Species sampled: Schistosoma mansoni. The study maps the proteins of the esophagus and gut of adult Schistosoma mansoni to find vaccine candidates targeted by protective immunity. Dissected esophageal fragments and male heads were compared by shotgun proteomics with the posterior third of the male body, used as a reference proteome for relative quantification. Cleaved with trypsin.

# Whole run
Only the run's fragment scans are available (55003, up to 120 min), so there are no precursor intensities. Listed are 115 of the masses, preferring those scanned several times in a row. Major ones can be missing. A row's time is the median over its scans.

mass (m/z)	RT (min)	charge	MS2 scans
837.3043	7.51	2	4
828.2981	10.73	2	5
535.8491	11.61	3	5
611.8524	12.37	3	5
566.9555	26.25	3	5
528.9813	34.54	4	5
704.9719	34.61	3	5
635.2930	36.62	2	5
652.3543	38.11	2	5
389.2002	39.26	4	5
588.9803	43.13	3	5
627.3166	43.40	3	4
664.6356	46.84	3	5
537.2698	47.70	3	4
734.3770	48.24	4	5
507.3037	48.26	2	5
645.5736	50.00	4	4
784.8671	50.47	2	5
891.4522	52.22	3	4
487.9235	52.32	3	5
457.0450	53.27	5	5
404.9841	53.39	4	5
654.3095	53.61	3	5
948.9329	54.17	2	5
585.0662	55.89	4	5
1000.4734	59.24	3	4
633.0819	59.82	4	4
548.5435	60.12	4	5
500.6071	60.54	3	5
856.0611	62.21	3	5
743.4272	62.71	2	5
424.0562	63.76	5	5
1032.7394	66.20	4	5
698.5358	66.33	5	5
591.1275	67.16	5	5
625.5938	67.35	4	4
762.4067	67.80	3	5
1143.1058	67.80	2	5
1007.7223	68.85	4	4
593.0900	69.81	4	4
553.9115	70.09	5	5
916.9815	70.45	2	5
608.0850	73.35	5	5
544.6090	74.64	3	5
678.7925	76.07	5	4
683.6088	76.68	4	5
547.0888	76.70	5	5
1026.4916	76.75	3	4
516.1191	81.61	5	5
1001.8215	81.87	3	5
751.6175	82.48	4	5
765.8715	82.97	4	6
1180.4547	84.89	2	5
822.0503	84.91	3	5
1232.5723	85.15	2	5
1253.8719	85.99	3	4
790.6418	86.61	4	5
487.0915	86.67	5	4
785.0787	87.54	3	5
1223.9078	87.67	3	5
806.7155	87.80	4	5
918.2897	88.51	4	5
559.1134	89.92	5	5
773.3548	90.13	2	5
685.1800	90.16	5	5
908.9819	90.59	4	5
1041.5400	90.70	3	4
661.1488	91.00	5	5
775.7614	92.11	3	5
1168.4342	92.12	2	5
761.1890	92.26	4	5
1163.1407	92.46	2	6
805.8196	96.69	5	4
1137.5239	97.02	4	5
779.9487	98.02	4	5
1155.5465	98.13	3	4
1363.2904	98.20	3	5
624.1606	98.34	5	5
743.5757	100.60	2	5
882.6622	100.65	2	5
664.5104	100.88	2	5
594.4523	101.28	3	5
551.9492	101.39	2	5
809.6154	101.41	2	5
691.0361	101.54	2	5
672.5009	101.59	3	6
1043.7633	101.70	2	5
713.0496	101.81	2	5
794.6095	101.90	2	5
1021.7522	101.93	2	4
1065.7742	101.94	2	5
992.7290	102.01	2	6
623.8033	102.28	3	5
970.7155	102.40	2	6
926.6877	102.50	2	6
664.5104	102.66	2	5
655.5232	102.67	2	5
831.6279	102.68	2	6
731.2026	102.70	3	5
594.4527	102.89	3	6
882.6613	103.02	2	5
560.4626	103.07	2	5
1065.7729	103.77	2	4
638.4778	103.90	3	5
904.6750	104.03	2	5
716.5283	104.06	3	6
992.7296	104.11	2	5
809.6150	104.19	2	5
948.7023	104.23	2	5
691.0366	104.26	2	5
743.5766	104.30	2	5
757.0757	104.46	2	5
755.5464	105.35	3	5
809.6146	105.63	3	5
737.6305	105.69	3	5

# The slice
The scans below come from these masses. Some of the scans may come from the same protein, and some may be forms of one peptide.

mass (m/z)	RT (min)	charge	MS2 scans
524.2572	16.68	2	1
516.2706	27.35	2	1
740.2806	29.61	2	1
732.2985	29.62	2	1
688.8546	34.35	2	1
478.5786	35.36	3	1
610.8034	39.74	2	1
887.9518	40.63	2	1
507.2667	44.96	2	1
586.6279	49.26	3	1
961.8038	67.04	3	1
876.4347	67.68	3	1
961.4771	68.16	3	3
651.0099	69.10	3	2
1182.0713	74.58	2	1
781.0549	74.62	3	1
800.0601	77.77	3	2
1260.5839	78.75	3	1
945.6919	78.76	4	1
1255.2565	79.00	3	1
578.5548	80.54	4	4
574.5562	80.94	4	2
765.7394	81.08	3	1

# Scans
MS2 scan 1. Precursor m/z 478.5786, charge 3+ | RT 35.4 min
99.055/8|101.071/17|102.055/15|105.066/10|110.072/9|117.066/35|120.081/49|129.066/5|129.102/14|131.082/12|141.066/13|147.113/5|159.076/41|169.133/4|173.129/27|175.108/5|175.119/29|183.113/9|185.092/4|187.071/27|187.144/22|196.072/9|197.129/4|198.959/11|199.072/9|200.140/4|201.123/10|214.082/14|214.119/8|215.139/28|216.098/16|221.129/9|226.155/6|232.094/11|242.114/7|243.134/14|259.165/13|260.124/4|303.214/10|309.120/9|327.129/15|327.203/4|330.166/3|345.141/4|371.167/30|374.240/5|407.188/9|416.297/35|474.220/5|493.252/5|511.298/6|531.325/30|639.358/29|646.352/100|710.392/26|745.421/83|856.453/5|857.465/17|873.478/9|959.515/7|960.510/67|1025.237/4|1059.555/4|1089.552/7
Possible peptides:
* [Carbamidomethyl]-SSLESQVDDLKR - 0.70
Labelled peaks: 101.071 is Imm-Q | 102.055 is Imm-E | 117.066 is a1 | 173.129 is internal SL-28 | 175.119 is y1 | 183.113 is internal SL-18 | 200.140 is y3-17^2 | 201.123 is internal SL | 214.082 is b2-18 | 215.139 is internal LE-28 | 216.098 is internal SQ | 232.094 is b2 | 243.134 is internal LE | 303.214 is y2 | 327.129 is internal ESQ-18 | 330.166 is internal SLE | 345.141 is internal ESQ | 416.297 is y3 | 474.220 is b4 | 531.325 is y4 | 646.352 is y5 | 745.421 is y6 | 856.453 is y7-17 | 873.478 is y7 | 960.510 is y8 | 1089.552 is y9

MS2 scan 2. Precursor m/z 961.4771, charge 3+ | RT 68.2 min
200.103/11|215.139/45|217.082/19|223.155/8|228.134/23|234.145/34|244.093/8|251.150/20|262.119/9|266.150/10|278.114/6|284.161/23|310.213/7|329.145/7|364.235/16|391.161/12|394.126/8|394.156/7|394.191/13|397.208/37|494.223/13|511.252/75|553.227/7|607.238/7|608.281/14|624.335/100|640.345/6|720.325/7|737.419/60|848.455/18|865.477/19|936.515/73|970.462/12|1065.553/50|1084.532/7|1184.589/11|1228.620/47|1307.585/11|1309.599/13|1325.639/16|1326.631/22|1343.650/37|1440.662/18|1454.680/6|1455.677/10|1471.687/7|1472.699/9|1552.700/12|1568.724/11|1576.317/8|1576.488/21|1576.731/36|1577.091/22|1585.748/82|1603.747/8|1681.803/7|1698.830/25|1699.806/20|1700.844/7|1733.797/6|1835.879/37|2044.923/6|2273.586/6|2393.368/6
Possible peptides:
* LTSENFELLHINQDYEAQILNYSK - 0.99
Labelled peaks: 200.103 is internal AQ | 215.139 is b2 | 217.082 is internal SE | 223.155 is internal LH-28 | 228.134 is internal IN | 234.145 is y2 | 244.093 is internal EN | 251.150 is internal LH | 262.119 is internal NF | 278.114 is internal NY | 284.161 is b3-18 | 329.145 is internal EAQ | 364.235 is internal LLH | 391.161 is internal ENF | 397.208 is y3 | 494.223 is y4-17 | 511.252 is y4 | 624.335 is y5 | 737.419 is y6 | 848.455 is y7-17 | 865.477 is y7 | 936.515 is y8 | 1065.553 is y9 | 1184.589 is b10 | 1228.620 is y10 | 1325.639 is y11-18 | 1326.631 is y11-17 | 1343.650 is y11 | 1454.680 is y12-17 | 1455.677 is y12-17 13C | 1568.724 is y13-17 | 1585.748 is y13 | 1681.803 is y14-17 | 1698.830 is y14 | 1835.879 is y15

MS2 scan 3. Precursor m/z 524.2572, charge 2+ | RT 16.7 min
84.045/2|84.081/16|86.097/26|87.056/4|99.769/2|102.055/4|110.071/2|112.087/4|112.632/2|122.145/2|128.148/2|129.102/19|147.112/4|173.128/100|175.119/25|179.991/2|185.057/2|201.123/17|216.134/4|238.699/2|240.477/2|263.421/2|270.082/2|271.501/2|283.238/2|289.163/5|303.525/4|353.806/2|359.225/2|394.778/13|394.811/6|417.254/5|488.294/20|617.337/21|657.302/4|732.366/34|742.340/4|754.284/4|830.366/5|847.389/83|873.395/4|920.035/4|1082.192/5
Possible peptides:
* SLDDEAKNR - 0.99
Labelled peaks: 84.045 is Imm-E-18 | 84.081 is Imm-K-17 | 86.097 is Imm-L/I | 87.056 is Imm-N | 102.055 is Imm-E | 112.087 is Imm-R-17 | 173.128 is a2 | 175.119 is y1 | 201.123 is b2 | 289.163 is y2 | 417.254 is y3 | 488.294 is y4 | 617.337 is y5 | 732.366 is y6 | 830.366 is y7-17 | 847.389 is y7 | 873.395 is b8

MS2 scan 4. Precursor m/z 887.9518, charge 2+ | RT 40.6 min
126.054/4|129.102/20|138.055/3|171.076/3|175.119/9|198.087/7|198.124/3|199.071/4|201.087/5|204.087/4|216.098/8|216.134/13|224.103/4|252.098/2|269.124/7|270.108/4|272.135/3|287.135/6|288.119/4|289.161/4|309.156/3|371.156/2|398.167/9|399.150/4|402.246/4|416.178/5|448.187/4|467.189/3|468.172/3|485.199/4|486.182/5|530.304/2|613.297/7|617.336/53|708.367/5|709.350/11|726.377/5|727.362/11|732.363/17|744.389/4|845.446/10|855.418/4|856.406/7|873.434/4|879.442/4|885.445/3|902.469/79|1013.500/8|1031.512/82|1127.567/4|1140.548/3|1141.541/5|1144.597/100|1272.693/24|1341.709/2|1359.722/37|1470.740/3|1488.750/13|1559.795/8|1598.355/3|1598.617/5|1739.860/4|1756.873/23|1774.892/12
Possible peptides:
* QSAESKLEGLDSQLNR - 0.99
Labelled peaks: 175.119 is y1 | 198.087 is b2-18 | 198.124 is internal SK-18 | 199.071 is b2-17 | 201.087 is internal AE | 216.098 is b2 | 216.134 is internal SK | 269.124 is b3-18 | 270.108 is b3-17 | 272.135 is y2-17 | 287.135 is b3 | 288.119 is internal SAE | 289.161 is y2 | 398.167 is b4-18 | 399.150 is b4-17 | 402.246 is y3 | 416.178 is b4 | 485.199 is b5-18 | 486.182 is b5-17 | 530.304 is y4 | 613.297 is b6-18 | 617.336 is y5 | 726.377 is b7-18 | 727.362 is b7-17 | 732.363 is y6 | 744.389 is b7 | 845.446 is y7 | 855.418 is b8-18 | 856.406 is b8-17 | 873.434 is b8 | 879.442 is precursor-17^2 | 885.445 is y8-17 | 902.469 is y8 | 1013.500 is y9-18 | 1031.512 is y9 | 1127.567 is y10-17 | 1140.548 is b11-18 | 1141.541 is b11-17 | 1144.597 is y10 | 1272.693 is y11 | 1341.709 is y12-18 | 1359.722 is y12 | 1559.795 is y14 | 1774.892 is precursor

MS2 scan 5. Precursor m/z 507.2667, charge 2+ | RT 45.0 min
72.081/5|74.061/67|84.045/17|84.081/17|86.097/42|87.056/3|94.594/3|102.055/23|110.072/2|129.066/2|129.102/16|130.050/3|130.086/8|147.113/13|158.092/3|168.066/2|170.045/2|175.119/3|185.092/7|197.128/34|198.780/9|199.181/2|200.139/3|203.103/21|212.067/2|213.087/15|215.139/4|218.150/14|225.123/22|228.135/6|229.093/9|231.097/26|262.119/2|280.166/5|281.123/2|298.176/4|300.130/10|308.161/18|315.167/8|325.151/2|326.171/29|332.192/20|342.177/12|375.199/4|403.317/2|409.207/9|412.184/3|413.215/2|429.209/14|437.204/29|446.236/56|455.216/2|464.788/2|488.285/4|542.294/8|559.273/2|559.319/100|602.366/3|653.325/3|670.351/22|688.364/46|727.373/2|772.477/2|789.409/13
Possible peptides:
* [Gln->pyro-Glu]-QLTELNNAK - 0.99
Labelled peaks: 74.061 is Imm-T | 84.045 is a1 | 84.081 is Imm-K-17 | 86.097 is Imm-L/I | 87.056 is Imm-N | 102.055 is Imm-E | 129.102 is y1-18 | 130.086 is y1-17 | 147.113 is y1 | 197.128 is a2 | 200.139 is y2-18 | 203.103 is internal TE-28 | 213.087 is internal TE-18 | 215.139 is internal LT | 218.150 is y2 | 225.123 is b2 | 228.135 is internal LN | 229.093 is internal NN | 231.097 is internal TE | 280.166 is y5^2 | 298.176 is a3 | 300.130 is internal NNA | 308.161 is b3-18 | 315.167 is y3-17 | 326.171 is b3 | 332.192 is y3 | 342.177 is internal LNN | 413.215 is internal LNNA | 429.209 is y4-17 | 437.204 is b4-18 | 446.236 is y4 | 455.216 is b4 | 542.294 is y5-17 | 559.319 is y5 | 670.351 is y6-18 | 688.364 is y6 | 789.409 is y7

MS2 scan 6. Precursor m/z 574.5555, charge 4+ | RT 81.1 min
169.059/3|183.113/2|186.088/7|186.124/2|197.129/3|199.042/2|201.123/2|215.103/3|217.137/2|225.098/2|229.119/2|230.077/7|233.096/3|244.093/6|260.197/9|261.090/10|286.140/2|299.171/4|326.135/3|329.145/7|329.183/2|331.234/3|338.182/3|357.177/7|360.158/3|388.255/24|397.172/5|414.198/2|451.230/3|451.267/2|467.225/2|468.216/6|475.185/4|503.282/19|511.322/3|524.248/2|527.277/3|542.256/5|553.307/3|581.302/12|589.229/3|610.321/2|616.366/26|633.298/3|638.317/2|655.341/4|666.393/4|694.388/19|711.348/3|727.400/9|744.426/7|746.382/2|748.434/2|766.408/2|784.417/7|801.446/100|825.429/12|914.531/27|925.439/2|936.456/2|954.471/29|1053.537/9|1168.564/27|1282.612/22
Possible peptides:
* DKSHLIMEVDNVLGQLDGALK - 0.99
Labelled peaks: 186.088 is internal GQ | 201.123 is internal EV-28 | 215.103 is internal VD | 225.098 is internal SH | 229.119 is internal EV | 230.077 is internal DN | 233.096 is internal ME-28 | 244.093 is internal DGA | 260.197 is y2 | 261.090 is internal ME | 286.140 is internal LDG | 299.171 is internal LGQ | 329.145 is internal VDN | 331.234 is y3 | 338.182 is internal SHL | 357.177 is internal QLD | 360.158 is internal MEV | 388.255 is y4 | 414.198 is internal GQLD | 451.267 is internal SHLI | 468.216 is b4 | 475.185 is internal MEVD | 503.282 is y5 | 527.277 is b9^2 | 553.307 is a5 | 581.302 is b5 | 616.366 is y6 | 633.298 is b11-17^2 | 666.393 is a6 | 694.388 is b6 | 727.400 is y20^3 | 744.426 is y7 | 784.417 is y8-17 | 801.446 is y8 | 825.429 is b7 | 914.531 is y9 | 936.456 is b8-18 | 954.471 is b8 | 1053.537 is b9 | 1168.564 is b10 | 1282.612 is b11

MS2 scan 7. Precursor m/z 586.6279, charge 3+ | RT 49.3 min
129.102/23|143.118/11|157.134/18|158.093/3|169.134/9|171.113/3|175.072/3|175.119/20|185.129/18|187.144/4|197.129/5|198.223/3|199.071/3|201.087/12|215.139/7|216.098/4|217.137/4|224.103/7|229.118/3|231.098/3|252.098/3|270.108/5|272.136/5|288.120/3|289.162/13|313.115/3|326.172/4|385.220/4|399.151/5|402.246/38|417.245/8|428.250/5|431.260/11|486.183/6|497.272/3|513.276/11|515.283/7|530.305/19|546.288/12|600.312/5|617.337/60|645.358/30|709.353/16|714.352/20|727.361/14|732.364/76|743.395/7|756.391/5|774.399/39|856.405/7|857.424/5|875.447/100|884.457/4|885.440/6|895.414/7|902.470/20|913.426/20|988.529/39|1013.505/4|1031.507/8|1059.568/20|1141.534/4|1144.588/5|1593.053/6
Against scan 4, this peptide measures about 17.03 Da lighter. The peaks in common include that scan's y2, y3, y4, y5, y6, y8, y9 and y10. Shifted by that mass: that scan's b2 to 199.071, b3 to 270.108, b4 to 399.151, b7 to 727.361, b8 to 856.405.
Possible peptides:
* [Gln->pyro-Glu]-QSAESKLEGLDSQLNR - 0.99
Labelled peaks: 143.118 is internal GL-28 | 158.093 is y1-17 | 171.113 is internal GL | 175.119 is y1 | 199.071 is b2 | 201.087 is internal AE | 216.098 is internal SQ | 229.118 is internal LD | 252.098 is b3-18 | 270.108 is b3 | 272.136 is y2-17 | 288.120 is internal SAE | 289.162 is y2 | 385.220 is y3-17 | 399.151 is b4 | 402.246 is y3 | 428.250 is internal KLEG | 486.183 is b5 | 513.276 is y4-17 | 530.305 is y4 | 600.312 is y5-17 | 617.337 is y5 | 709.353 is b7-18 | 714.352 is y6-18 | 727.361 is b7 | 732.364 is y6 | 856.405 is b8 | 884.457 is y8-18 | 885.440 is y8-17 | 895.414 is b9-18 | 902.470 is y8 | 913.426 is b9 | 1013.505 is y9-18 | 1031.507 is y9 | 1141.534 is b11 | 1144.588 is y10
Probable second peptide in the scan: LAITEVELER/2 at m/z 586.83, with 185.129 is b2 | 417.245 is y3 | 546.288 is y4 | 645.358 is y5 | 774.399 is y6 | 875.447 is y7 | 988.529 is y8 | 1059.568 is y9

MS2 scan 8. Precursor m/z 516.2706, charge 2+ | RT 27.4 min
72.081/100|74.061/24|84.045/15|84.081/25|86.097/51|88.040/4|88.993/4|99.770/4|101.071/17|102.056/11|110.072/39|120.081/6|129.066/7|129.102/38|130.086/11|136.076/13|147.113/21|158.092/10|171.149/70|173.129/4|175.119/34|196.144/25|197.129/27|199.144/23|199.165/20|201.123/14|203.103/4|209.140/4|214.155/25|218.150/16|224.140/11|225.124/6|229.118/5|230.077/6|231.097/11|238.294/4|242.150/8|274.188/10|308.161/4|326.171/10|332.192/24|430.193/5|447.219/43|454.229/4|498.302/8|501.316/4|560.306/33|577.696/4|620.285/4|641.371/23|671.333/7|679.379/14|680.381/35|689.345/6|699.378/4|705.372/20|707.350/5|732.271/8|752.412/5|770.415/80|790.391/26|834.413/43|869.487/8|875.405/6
Compared with scan 5, the neutral mass is about 18.01 Da heavier. Recurring here: scan 5's y1, y2 and y3.
Possible peptides:
* QLTELN[Deamidated]NAK - 0.95
Labelled peaks: 74.061 is Imm-T | 84.045 is Imm-E-18 | 84.081 is Imm-K-17 | 86.097 is Imm-L/I | 101.071 is a1 | 102.056 is Imm-E | 129.102 is y1-18 | 130.086 is y1-17 | 147.113 is y1 | 201.123 is y2-17 | 214.155 is a2 | 218.150 is y2 | 224.140 is b2-18 | 225.124 is b2-17 | 242.150 is b2 | 326.171 is b3-17 | 332.192 is y3 | 430.193 is y4-17 | 447.219 is y4 | 454.229 is b4-18 | 560.306 is y5 | 671.333 is y6-18 | 689.345 is y6 | 790.391 is y7

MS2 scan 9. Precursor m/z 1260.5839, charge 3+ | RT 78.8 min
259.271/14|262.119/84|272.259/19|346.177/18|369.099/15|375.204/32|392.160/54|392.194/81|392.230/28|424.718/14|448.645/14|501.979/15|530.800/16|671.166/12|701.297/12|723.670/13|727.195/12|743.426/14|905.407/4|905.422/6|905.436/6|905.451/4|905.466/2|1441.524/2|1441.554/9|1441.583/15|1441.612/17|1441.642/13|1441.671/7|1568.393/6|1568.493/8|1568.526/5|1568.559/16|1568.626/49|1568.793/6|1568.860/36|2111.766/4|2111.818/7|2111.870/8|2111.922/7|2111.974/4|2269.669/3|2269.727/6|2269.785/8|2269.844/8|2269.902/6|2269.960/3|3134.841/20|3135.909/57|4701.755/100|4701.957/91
Possible peptides:
* FNLQAQLTSLQM[Oxidation]DYDNLQAKYDEESEEASNLR - 0.60
Labelled peaks: 262.119 is b2 | 375.204 is b3 | 905.436 is y8 | 1441.612 is y12

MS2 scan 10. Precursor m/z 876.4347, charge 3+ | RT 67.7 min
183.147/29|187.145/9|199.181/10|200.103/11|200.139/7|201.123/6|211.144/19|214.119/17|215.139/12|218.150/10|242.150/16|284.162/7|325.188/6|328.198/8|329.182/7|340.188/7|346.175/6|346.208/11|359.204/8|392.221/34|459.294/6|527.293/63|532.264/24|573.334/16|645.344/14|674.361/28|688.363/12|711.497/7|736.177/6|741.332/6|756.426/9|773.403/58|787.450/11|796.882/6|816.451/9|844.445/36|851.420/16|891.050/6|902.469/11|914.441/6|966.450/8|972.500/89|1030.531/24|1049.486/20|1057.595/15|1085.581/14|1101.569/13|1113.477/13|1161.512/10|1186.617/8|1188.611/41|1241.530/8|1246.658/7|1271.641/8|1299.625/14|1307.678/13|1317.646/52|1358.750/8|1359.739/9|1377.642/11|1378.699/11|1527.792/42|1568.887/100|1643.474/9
Possible peptides:
* NRFNLQAQLTSLQM[Oxidation]DYDNLQAK - 0.99
Labelled peaks: 200.139 is y2-18 | 201.123 is y2-17 | 218.150 is y2 | 328.198 is y3-18 | 329.182 is y3-17 | 346.208 is y3 | 459.294 is y4 | 532.264 is b4 | 573.334 is y5 | 645.344 is b5 | 688.363 is y6 | 773.403 is b6 | 816.451 is a7 | 844.445 is b7 | 851.420 is y7 | 966.450 is y8 | 972.500 is b8 | 1049.486 is y9-64 | 1057.595 is a9 | 1085.581 is b9 | 1113.477 is y9 | 1186.617 is b10 | 1241.530 is y10

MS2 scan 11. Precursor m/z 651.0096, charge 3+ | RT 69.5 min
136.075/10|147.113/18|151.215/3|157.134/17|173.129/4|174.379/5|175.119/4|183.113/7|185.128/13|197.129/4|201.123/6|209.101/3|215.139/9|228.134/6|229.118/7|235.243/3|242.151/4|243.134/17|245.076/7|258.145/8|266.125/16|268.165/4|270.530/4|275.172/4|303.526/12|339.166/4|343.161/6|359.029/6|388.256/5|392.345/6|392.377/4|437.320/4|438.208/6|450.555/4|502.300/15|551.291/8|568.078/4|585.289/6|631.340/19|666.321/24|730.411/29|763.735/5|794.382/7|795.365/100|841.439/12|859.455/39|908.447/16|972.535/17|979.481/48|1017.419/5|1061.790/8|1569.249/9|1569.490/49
Possible peptides:
* HQTALN[Deamidated]ELALEVENLQK - 0.99
Labelled peaks: 147.113 is y1 | 157.134 is internal AL-28 | 185.128 is internal AL | 201.123 is internal LN[Deamidated]-28 | 215.139 is internal EL-28 | 228.134 is internal NL | 229.118 is internal LN[Deamidated] | 242.151 is internal LQ | 243.134 is internal EL | 245.076 is internal N[Deamidated]E | 258.145 is y2-17 | 266.125 is b2 | 275.172 is y2 | 343.161 is internal VEN | 388.256 is y3 | 438.208 is b4 | 502.300 is y4 | 551.291 is b5 | 631.340 is y5 | 666.321 is b6 | 730.411 is y6 | 795.365 is b7 | 841.439 is y7-18 | 859.455 is y7 | 908.447 is b8 | 972.535 is y8 | 979.481 is b9

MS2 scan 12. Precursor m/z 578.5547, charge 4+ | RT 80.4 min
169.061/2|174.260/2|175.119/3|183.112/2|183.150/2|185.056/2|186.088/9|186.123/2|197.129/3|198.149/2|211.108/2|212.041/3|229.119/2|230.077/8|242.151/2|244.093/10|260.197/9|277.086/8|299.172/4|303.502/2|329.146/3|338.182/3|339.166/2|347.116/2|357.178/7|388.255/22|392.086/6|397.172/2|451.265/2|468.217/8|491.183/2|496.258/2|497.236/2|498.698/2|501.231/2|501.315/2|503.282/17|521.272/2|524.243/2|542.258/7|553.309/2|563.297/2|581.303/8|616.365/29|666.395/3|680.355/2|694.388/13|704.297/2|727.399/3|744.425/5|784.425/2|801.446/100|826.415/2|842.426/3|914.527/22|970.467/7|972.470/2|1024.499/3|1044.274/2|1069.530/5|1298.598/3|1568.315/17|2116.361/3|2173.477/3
Against scan 6, this peptide measures about 16.00 Da heavier. The peaks in common include that scan's b6, y2, y4, y5, y6, y7, y8 and y9. Moved by the same mass: that scan's b8 to 970.467, b9 to 1069.530, b11 to 1298.598.
Possible peptides:
* DKSHLIM[Oxidation]EVDNVLGQLDGALK - 0.99
Labelled peaks: 186.088 is internal GQ | 211.108 is internal EV-18 | 229.119 is internal EV | 230.077 is internal DN | 242.151 is internal QL | 244.093 is internal DGA | 260.197 is y2 | 277.086 is internal M[Oxidation]E | 299.172 is internal LGQ | 329.146 is internal VDN | 338.182 is internal SHL | 357.178 is b9^3 | 388.255 is y4 | 451.265 is internal SHLI | 468.217 is b4 | 491.183 is internal M[Oxidation]EVD | 503.282 is y5 | 553.309 is a5 | 563.297 is b5-18 | 581.303 is b5 | 616.365 is y6 | 666.395 is a6 | 694.388 is b6 | 727.399 is y7-17 | 744.425 is y7 | 784.425 is y8-17 | 801.446 is y8 | 914.527 is y9 | 970.467 is b8 | 1069.530 is b9 | 1298.598 is b11

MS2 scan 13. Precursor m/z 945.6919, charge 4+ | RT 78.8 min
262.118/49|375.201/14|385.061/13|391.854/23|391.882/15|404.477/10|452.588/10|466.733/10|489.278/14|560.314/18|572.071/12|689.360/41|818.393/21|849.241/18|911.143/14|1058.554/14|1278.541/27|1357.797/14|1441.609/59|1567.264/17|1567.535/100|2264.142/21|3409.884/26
Possible peptides:
* FNLQAQLTSLQM[Oxidation]DYDNLQAKYDEESEEASNLR - 0.90
Labelled peaks: 262.118 is b2 | 375.201 is b3 | 489.278 is y4 | 560.314 is y5 | 689.360 is y6 | 818.393 is y7 | 1278.541 is y11 | 1441.609 is y12

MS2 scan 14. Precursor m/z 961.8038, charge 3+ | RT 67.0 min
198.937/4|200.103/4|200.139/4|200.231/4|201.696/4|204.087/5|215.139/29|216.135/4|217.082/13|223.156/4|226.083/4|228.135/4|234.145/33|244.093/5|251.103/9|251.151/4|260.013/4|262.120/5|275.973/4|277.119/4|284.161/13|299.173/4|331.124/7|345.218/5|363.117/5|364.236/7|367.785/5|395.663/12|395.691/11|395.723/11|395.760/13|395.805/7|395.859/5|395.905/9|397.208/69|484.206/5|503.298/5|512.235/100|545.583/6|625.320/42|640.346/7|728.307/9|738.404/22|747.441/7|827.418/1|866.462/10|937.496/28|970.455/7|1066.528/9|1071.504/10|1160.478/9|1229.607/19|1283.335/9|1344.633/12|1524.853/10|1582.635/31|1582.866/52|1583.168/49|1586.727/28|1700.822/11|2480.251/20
Compared with scan 2, the neutral mass is about 0.98 Da heavier. Recurring here: scan 2's b2, y2 and y3. Shifted by that mass: that scan's y4 to 512.235, y5 to 625.320, y6 to 738.404, y7 to 866.462, y8 to 937.496.
Possible peptides:
* LTSENFELLHINQDYEAQILN[Deamidated]YSK - 0.99
Labelled peaks: 200.103 is internal AQ | 200.139 is internal IN-28 | 215.139 is b2 | 216.135 is y2-18 | 217.082 is internal SE | 223.156 is internal LH-28 | 226.083 is internal EN-18 | 228.135 is internal IN | 234.145 is y2 | 244.093 is internal EN | 251.103 is internal YS | 251.151 is internal LH | 262.120 is internal NF | 277.119 is internal FE | 284.161 is b3-18 | 331.124 is internal SEN | 364.236 is internal LLH | 397.208 is y3 | 512.235 is y4 | 625.320 is y5 | 738.404 is y6 | 866.462 is y7 | 937.496 is y8 | 1229.607 is y10 | 1344.633 is y11 | 1586.727 is y13

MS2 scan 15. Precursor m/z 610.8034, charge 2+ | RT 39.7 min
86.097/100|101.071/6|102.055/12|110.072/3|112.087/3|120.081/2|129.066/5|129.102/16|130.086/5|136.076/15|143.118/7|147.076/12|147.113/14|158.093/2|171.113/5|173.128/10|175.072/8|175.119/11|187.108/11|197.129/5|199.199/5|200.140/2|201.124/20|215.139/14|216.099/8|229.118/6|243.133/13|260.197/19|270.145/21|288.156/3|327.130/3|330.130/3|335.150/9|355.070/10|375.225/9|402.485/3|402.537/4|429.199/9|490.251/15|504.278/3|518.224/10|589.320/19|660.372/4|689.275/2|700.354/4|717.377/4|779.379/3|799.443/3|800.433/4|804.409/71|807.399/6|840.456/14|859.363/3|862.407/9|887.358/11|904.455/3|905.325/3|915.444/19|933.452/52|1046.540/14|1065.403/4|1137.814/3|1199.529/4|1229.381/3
Possible peptides:
* SSLESQVDDLK - 0.99
Labelled peaks: 86.097 is Imm-L/I | 101.071 is Imm-Q | 102.055 is Imm-E | 129.102 is y1-18 | 130.086 is y1-17 | 147.076 is a2 | 147.113 is y1 | 173.128 is internal SL-28 | 175.072 is b2 | 201.124 is internal SL | 215.139 is internal LE-28 | 216.099 is internal SQ | 229.118 is internal DL | 243.133 is internal LE | 260.197 is y2 | 270.145 is b3-18 | 288.156 is b3 | 330.130 is internal VDD | 375.225 is y3 | 490.251 is y4 | 589.320 is y5 | 700.354 is y6-17 | 717.377 is y6 | 804.409 is y7 | 915.444 is y8-18 | 933.452 is y8 | 1046.540 is y9

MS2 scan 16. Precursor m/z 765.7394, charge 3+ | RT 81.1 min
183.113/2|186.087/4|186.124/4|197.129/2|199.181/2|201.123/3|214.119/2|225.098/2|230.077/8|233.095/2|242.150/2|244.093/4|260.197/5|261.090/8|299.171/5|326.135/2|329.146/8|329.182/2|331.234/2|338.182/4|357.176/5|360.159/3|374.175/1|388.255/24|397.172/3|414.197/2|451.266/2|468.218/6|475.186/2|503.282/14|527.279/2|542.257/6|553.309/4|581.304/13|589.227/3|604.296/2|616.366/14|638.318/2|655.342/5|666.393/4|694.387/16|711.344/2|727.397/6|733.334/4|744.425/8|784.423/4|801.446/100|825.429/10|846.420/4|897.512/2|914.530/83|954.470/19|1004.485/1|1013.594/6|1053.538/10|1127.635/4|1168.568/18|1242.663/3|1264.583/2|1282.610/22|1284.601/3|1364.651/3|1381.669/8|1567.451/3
Same neutral mass as scan 6, in a different charge state and at about the same time. Shared peaks include scan 6's y2, y3, y4, y5, y6, y7, y8 and y9.
Possible peptides:
* DKSHLIMEVDNVLGQLDGALK - 0.99
Labelled peaks: 186.087 is internal GQ | 186.124 is internal NV-28 | 214.119 is internal NV | 225.098 is internal SH | 230.077 is internal DN | 233.095 is internal ME-28 | 242.150 is internal QL | 244.093 is internal DGA | 260.197 is y2 | 261.090 is internal ME | 299.171 is internal LGQ | 329.146 is internal VDN | 331.234 is y3 | 338.182 is internal SHL | 357.176 is internal QLD | 360.159 is internal MEV | 374.175 is internal IME | 388.255 is y4 | 414.197 is internal GQLD | 451.266 is internal SHLI | 468.218 is b4 | 475.186 is internal MEVD | 503.282 is y5 | 527.279 is b9^2 | 553.309 is a5 | 581.304 is b5 | 616.366 is y6 | 666.393 is a6 | 694.387 is b6 | 727.397 is y7-17 | 744.425 is y7 | 784.423 is y8-17 | 801.446 is y8 | 825.429 is b7 | 914.530 is y9 | 954.470 is b8 | 1013.594 is y10 | 1053.538 is b9 | 1127.635 is y11 | 1168.568 is b10 | 1242.663 is y12 | 1282.610 is b11 | 1364.651 is b12-17 | 1381.669 is b12

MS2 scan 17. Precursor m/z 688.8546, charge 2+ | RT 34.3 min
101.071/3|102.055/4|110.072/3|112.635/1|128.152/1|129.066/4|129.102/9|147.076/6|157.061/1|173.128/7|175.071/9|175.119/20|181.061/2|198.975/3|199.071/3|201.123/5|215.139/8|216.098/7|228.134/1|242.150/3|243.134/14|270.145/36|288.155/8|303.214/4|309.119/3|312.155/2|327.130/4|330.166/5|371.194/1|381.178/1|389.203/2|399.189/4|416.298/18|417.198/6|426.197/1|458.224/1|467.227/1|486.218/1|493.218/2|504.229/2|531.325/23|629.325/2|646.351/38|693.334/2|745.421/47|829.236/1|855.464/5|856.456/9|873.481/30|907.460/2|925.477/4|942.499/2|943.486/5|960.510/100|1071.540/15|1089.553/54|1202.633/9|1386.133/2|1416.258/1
Against scan 15, this peptide measures about 156.10 Da heavier. The peaks in common include scan 15's b2 and b3. Moved by the same mass: that scan's y1 to 303.214 (y2 here), y2 to 416.298 (y3 here), y3 to 531.325 (y4 here), y4 to 646.351 (y5 here), y5 to 745.421 (y6 here).
Possible peptides:
* SSLESQVDDLKR - 0.99
Labelled peaks: 101.071 is Imm-Q | 102.055 is Imm-E | 147.076 is a2 | 157.061 is b2-18 | 173.128 is internal SL-28 | 175.071 is b2 | 175.119 is y1 | 201.123 is internal SL | 215.139 is internal LE-28 | 216.098 is internal SQ | 228.134 is internal QV | 243.134 is internal LE | 270.145 is b3-18 | 288.155 is b3 | 303.214 is y2 | 312.155 is internal SLE-18 | 330.166 is internal SLE | 389.203 is a4 | 399.189 is b4-18 | 416.298 is y3 | 417.198 is b4 | 458.224 is internal LESQ | 486.218 is b5-18 | 504.229 is b5 | 531.325 is y4 | 629.325 is y5-17 | 646.351 is y5 | 745.421 is y6 | 855.464 is y7-18 | 856.456 is y7-17 | 873.481 is y7 | 942.499 is y8-18 | 943.486 is y8-17 | 960.510 is y8 | 1071.540 is y9-18 | 1089.553 is y9 | 1202.633 is y10

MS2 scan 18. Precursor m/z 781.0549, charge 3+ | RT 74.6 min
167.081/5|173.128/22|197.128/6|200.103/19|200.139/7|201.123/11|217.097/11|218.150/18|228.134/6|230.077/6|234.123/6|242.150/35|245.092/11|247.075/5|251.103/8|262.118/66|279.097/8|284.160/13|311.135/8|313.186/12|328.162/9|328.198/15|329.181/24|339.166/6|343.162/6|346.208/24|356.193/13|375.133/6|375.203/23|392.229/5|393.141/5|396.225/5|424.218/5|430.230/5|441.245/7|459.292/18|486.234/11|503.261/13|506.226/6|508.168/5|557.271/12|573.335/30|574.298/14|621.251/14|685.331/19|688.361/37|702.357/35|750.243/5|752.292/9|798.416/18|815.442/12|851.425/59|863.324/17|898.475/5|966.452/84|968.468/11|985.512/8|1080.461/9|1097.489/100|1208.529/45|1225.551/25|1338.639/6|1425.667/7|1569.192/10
Relative to scan 10, this peptide measures about 286.14 Da lighter. Shared peaks include scan 10's y2, y3, y4, y5, y6, y7 and y8.
Possible peptides:
* FNLQAQLTSLQMDYDNLQAK - 0.99
Labelled peaks: 200.103 is internal QA | 200.139 is y2-18 | 201.123 is y2-17 | 218.150 is y2 | 228.134 is internal NL | 230.077 is internal DN | 234.123 is a2 | 242.150 is internal LQ | 245.092 is b2-17 | 247.075 is internal MD | 251.103 is internal DY-28 | 262.118 is b2 | 279.097 is internal DY | 313.186 is internal LQA | 328.162 is internal QAQ | 328.198 is y3-18 | 329.181 is y3-17 | 343.162 is internal DNL | 346.208 is y3 | 356.193 is internal NLQ | 375.133 is internal QMD | 375.203 is b3 | 393.141 is internal YDN | 430.230 is internal QLTS | 441.245 is internal LQAQ | 459.292 is y4 | 486.234 is b4-17 | 503.261 is b4 | 506.226 is internal YDNL | 508.168 is internal DYDN | 557.271 is b5-17 | 573.335 is y5 | 574.298 is b5 | 685.331 is b6-17 | 688.361 is y6 | 702.357 is b6 | 798.416 is b7-17 | 815.442 is b7 | 851.425 is y7 | 898.475 is b8-18 | 966.452 is y8 | 985.512 is b9-18 | 1080.461 is y9-17 | 1097.489 is y9 | 1208.529 is y10-17 | 1225.551 is y10 | 1338.639 is y11 | 1425.667 is y12

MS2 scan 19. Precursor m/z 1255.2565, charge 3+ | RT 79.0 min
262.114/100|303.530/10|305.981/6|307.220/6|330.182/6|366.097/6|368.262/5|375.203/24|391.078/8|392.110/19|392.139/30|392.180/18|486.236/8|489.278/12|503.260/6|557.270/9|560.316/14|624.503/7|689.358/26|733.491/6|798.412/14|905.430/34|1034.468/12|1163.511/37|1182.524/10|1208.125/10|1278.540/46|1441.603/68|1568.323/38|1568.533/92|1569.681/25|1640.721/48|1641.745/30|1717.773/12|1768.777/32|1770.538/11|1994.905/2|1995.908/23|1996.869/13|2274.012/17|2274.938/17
Against scan 13, this peptide measures about 15.99 Da lighter. Shared peaks include that scan's b2, b3, y4, y5, y6, y11 and y12.
Possible peptides:
* FNLQAQLTSLQMDYDNLQAKYDEESEEASNLR - 0.90
Labelled peaks: 262.114 is b2 | 375.203 is b3 | 486.236 is b4-17 | 489.278 is y4 | 503.260 is b4 | 557.270 is b5-17 | 560.316 is y5 | 689.358 is y6 | 798.412 is b7-17 | 905.430 is y8 | 1034.468 is y9 | 1163.511 is y10 | 1278.540 is y11 | 1441.603 is y12 | 1569.681 is y13 | 1640.721 is y14 | 1768.777 is y15 | 1995.908 is b17 | 2274.012 is y19

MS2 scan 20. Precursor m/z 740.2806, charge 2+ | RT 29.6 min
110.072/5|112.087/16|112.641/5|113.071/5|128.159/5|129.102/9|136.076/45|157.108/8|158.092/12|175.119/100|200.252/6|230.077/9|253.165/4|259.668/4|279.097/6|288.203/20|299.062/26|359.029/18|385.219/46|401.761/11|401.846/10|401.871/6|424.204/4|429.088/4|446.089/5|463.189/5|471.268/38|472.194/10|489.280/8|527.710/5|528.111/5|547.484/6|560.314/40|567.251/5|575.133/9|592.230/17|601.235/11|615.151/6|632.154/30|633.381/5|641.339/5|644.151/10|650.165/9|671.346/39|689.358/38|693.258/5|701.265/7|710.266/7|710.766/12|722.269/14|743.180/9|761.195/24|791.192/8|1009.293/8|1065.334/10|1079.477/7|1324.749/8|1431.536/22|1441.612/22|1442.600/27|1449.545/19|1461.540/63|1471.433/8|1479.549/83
Against scan 19, the neutral mass is about 2284.20 Da lighter. Recurring here: that scan's y4, y5 and y6.
Possible peptides:
* YDEESEEASNLR with a calcium ion in place of two protons (+37.947 Da) (unlocalised) - 0.90
Labelled peaks: 112.087 is Imm-R-17 | 136.076 is Imm-Y | 157.108 is y1-18 | 158.092 is y1-17 | 175.119 is y1 | 279.097 is b2 | 288.203 is y2 | 385.219 is y3-17 | 446.089 is b3 | 471.268 is y4-18 | 489.280 is y4 | 560.314 is y5 | 575.133 is b4 | 592.230 is y10-18^2 | 601.235 is y10^2 | 644.151 is b5-18 | 671.346 is y6-18 | 689.358 is y6 | 1479.549 is precursor

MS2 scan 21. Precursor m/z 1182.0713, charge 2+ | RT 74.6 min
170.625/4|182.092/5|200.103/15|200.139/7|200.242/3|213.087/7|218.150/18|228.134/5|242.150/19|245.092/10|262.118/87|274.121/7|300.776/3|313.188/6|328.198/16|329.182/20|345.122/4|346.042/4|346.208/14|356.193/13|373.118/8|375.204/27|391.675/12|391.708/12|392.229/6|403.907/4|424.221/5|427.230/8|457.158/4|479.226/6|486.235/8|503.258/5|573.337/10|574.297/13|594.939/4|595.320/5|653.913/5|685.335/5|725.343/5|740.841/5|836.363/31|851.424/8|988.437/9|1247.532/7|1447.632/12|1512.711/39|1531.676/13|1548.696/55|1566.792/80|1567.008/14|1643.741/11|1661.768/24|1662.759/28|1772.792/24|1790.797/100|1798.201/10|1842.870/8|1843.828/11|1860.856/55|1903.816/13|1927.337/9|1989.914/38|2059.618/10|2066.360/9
Relative to scan 18, this peptide measures about 21.99 Da heavier. Recurring here: scan 18's b2, b3, b4, b5, y2, y3, y5 and y7. Shifted by that mass: scan 18's y8 to 988.437, y10 to 1247.532.
Possible peptides:
* FNLQAQLTSLQMDYDNLQAK with a sodium ion in place of a proton (+21.982 Da); the site is not settled - 0.90
Labelled peaks: 200.103 is internal QA | 200.139 is y2-18 | 218.150 is y2 | 228.134 is internal NL | 242.150 is internal LQ | 245.092 is b2-17 | 262.118 is b2 | 313.188 is internal LQA | 328.198 is y3-18 | 329.182 is y3-17 | 346.208 is y3 | 356.193 is internal NLQ | 375.204 is b3 | 427.230 is internal NLQA | 486.235 is b4-17 | 503.258 is b4 | 573.337 is y5 | 574.297 is b5 | 685.335 is b6-17 | 851.424 is y7 | 988.437 is y8 | 1247.532 is y10 | 1512.711 is b13 | 1531.676 is y13-17 | 1548.696 is y13 | 1661.768 is y14 | 1662.759 is y14 13C | 1772.792 is b15-18 | 1790.797 is b15 | 1842.870 is y16-18

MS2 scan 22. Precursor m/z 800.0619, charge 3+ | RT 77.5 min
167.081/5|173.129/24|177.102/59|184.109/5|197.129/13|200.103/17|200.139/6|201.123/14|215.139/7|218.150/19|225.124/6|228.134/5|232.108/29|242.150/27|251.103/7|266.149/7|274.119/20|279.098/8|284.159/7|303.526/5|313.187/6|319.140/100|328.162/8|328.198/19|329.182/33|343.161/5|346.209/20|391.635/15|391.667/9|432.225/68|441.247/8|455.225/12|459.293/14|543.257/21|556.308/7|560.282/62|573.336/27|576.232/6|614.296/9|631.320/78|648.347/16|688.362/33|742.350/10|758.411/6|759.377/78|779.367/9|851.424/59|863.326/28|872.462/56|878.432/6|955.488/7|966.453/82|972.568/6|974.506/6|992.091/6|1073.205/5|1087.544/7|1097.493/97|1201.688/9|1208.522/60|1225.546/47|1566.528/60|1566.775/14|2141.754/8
Relative to scan 18, this peptide measures about 57.02 Da heavier. Shared peaks include scan 18's y3, y4, y5, y6, y7, y8, y9 and y10. Shifted by that mass: that scan's b2 to 319.140, b3 to 432.225, b4 to 560.282, b5 to 631.320, b6 to 759.377.
Possible peptides:
* [Carbamidomethyl]-FNLQAQLTSLQMDYDNLQAK - 0.75
Labelled peaks: 177.102 is a1 | 197.129 is internal LT-18 | 200.103 is internal QA | 200.139 is y2-18 | 201.123 is y2-17 | 215.139 is internal LT | 218.150 is y2 | 228.134 is internal NL | 242.150 is internal LQ | 251.103 is internal DY-28 | 279.098 is internal DY | 313.187 is internal LQA | 319.140 is b2 | 328.162 is internal QAQ | 328.198 is y3-18 | 329.182 is y3-17 | 343.161 is internal DNL | 346.209 is y3 | 432.225 is b3 | 441.247 is internal LQAQ | 459.293 is y4 | 543.257 is b4-17 | 556.308 is y5-17 | 560.282 is b4 | 573.336 is y5 | 614.296 is b5-17 | 631.320 is b5 | 688.362 is y6 | 742.350 is b6-17 | 759.377 is b6 | 851.424 is y7 | 872.462 is b7 | 966.453 is y8 | 1097.493 is y9 | 1208.522 is y10-17 | 1225.546 is y10

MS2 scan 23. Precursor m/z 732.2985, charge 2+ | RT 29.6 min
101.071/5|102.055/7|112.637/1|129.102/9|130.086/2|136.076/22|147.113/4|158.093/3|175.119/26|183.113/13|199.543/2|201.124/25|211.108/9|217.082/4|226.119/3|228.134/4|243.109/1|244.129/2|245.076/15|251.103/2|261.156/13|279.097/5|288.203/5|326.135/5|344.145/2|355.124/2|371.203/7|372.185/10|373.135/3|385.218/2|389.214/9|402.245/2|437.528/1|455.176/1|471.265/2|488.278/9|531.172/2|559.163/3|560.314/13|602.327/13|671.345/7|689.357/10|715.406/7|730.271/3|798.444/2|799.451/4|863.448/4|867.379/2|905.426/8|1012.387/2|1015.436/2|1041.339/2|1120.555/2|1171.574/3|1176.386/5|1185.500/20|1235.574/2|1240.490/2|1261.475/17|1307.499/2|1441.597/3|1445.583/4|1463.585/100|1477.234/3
Compared with scan 20, this peptide measures about 15.96 Da lighter. Recurring here: scan 20's b2, y1, y2, y5 and y6. Moved by the same mass: scan 20's b4 to 559.163.
Possible peptides:
* YDEESEEASNLR and a sodium ion in place of a proton (+21.982 Da), position not fixed by the fragments - 0.90
Labelled peaks: 102.055 is Imm-E | 136.076 is Imm-Y | 158.093 is y1-17 | 175.119 is y1 | 251.103 is a2 | 279.097 is b2 | 288.203 is y2 | 385.218 is y3-17 | 402.245 is y3 | 471.265 is y4-18 | 531.172 is a4 | 559.163 is b4 | 560.314 is y5 | 671.345 is y6-18 | 689.357 is y6 | 905.426 is y8 | 1176.386 is b10 | 1185.500 is y10 | 1463.585 is precursor

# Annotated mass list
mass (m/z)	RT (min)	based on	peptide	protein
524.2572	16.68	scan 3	SLDDEAKNR	Paramyosin (P06198)
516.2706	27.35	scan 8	QLTELN[Deamidated]NAK	Paramyosin (P06198)
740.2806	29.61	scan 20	YDEESEEASNLR, carrying a calcium ion in place of two protons (+37.947 Da) at an undetermined site	Paramyosin (P06198)
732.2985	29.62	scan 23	YDEESEEASNLR with a sodium ion in place of a proton (+21.982 Da); the site is not settled	Paramyosin (P06198)
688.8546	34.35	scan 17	SSLESQVDDLKR	Paramyosin (P06198)
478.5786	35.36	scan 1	[Carbamidomethyl]-SSLESQVDDLKR (uncertain)	Paramyosin (P06198), if the peptide is right
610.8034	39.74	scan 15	SSLESQVDDLK	Paramyosin (P06198)
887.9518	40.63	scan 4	QSAESKLEGLDSQLNR	Paramyosin (P06198)
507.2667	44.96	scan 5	[Gln->pyro-Glu]-QLTELNNAK	Paramyosin (P06198)
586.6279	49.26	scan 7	[Gln->pyro-Glu]-QSAESKLEGLDSQLNR	Paramyosin (P06198)
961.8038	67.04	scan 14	LTSENFELLHINQDYEAQILN[Deamidated]YSK	Paramyosin (P06198)
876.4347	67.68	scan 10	NRFNLQAQLTSLQM[Oxidation]DYDNLQAK	Paramyosin (P06198)
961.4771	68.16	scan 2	LTSENFELLHINQDYEAQILNYSK	Paramyosin (P06198)
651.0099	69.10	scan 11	HQTALN[Deamidated]ELALEVENLQK	Paramyosin (P06198)
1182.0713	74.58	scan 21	FNLQAQLTSLQMDYDNLQAK and a sodium ion in place of a proton (+21.982 Da), position not fixed by the fragments	Paramyosin (P06198)
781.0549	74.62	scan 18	FNLQAQLTSLQMDYDNLQAK	Paramyosin (P06198)
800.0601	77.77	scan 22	[Carbamidomethyl]-FNLQAQLTSLQMDYDNLQAK (uncertain)	Paramyosin (P06198), if the peptide is right
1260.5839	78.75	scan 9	FNLQAQLTSLQM[Oxidation]DYDNLQAKYDEESEEASNLR (uncertain)	Paramyosin (P06198), if the peptide is right
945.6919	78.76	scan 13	FNLQAQLTSLQM[Oxidation]DYDNLQAKYDEESEEASNLR	Paramyosin (P06198)
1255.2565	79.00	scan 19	FNLQAQLTSLQMDYDNLQAKYDEESEEASNLR	Paramyosin (P06198)
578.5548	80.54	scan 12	DKSHLIM[Oxidation]EVDNVLGQLDGALK	Paramyosin (P06198)
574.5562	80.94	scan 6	DKSHLIMEVDNVLGQLDGALK	Paramyosin (P06198)
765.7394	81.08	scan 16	DKSHLIMEVDNVLGQLDGALK	Paramyosin (P06198)

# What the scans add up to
- Scans 2, 3, 4, 5, 6, 7, 8, 10, 11, 12, 13, 14, 15, 16, 17, 18, 19, 20, 21 and 23: 12 peptides of Paramyosin (P06198). These scans cover residues 112-128, 136-156, 159-174, 185-193, 196-219 and 222-274 of its 866 residues. Scans 1, 9 and 22 may belong here too.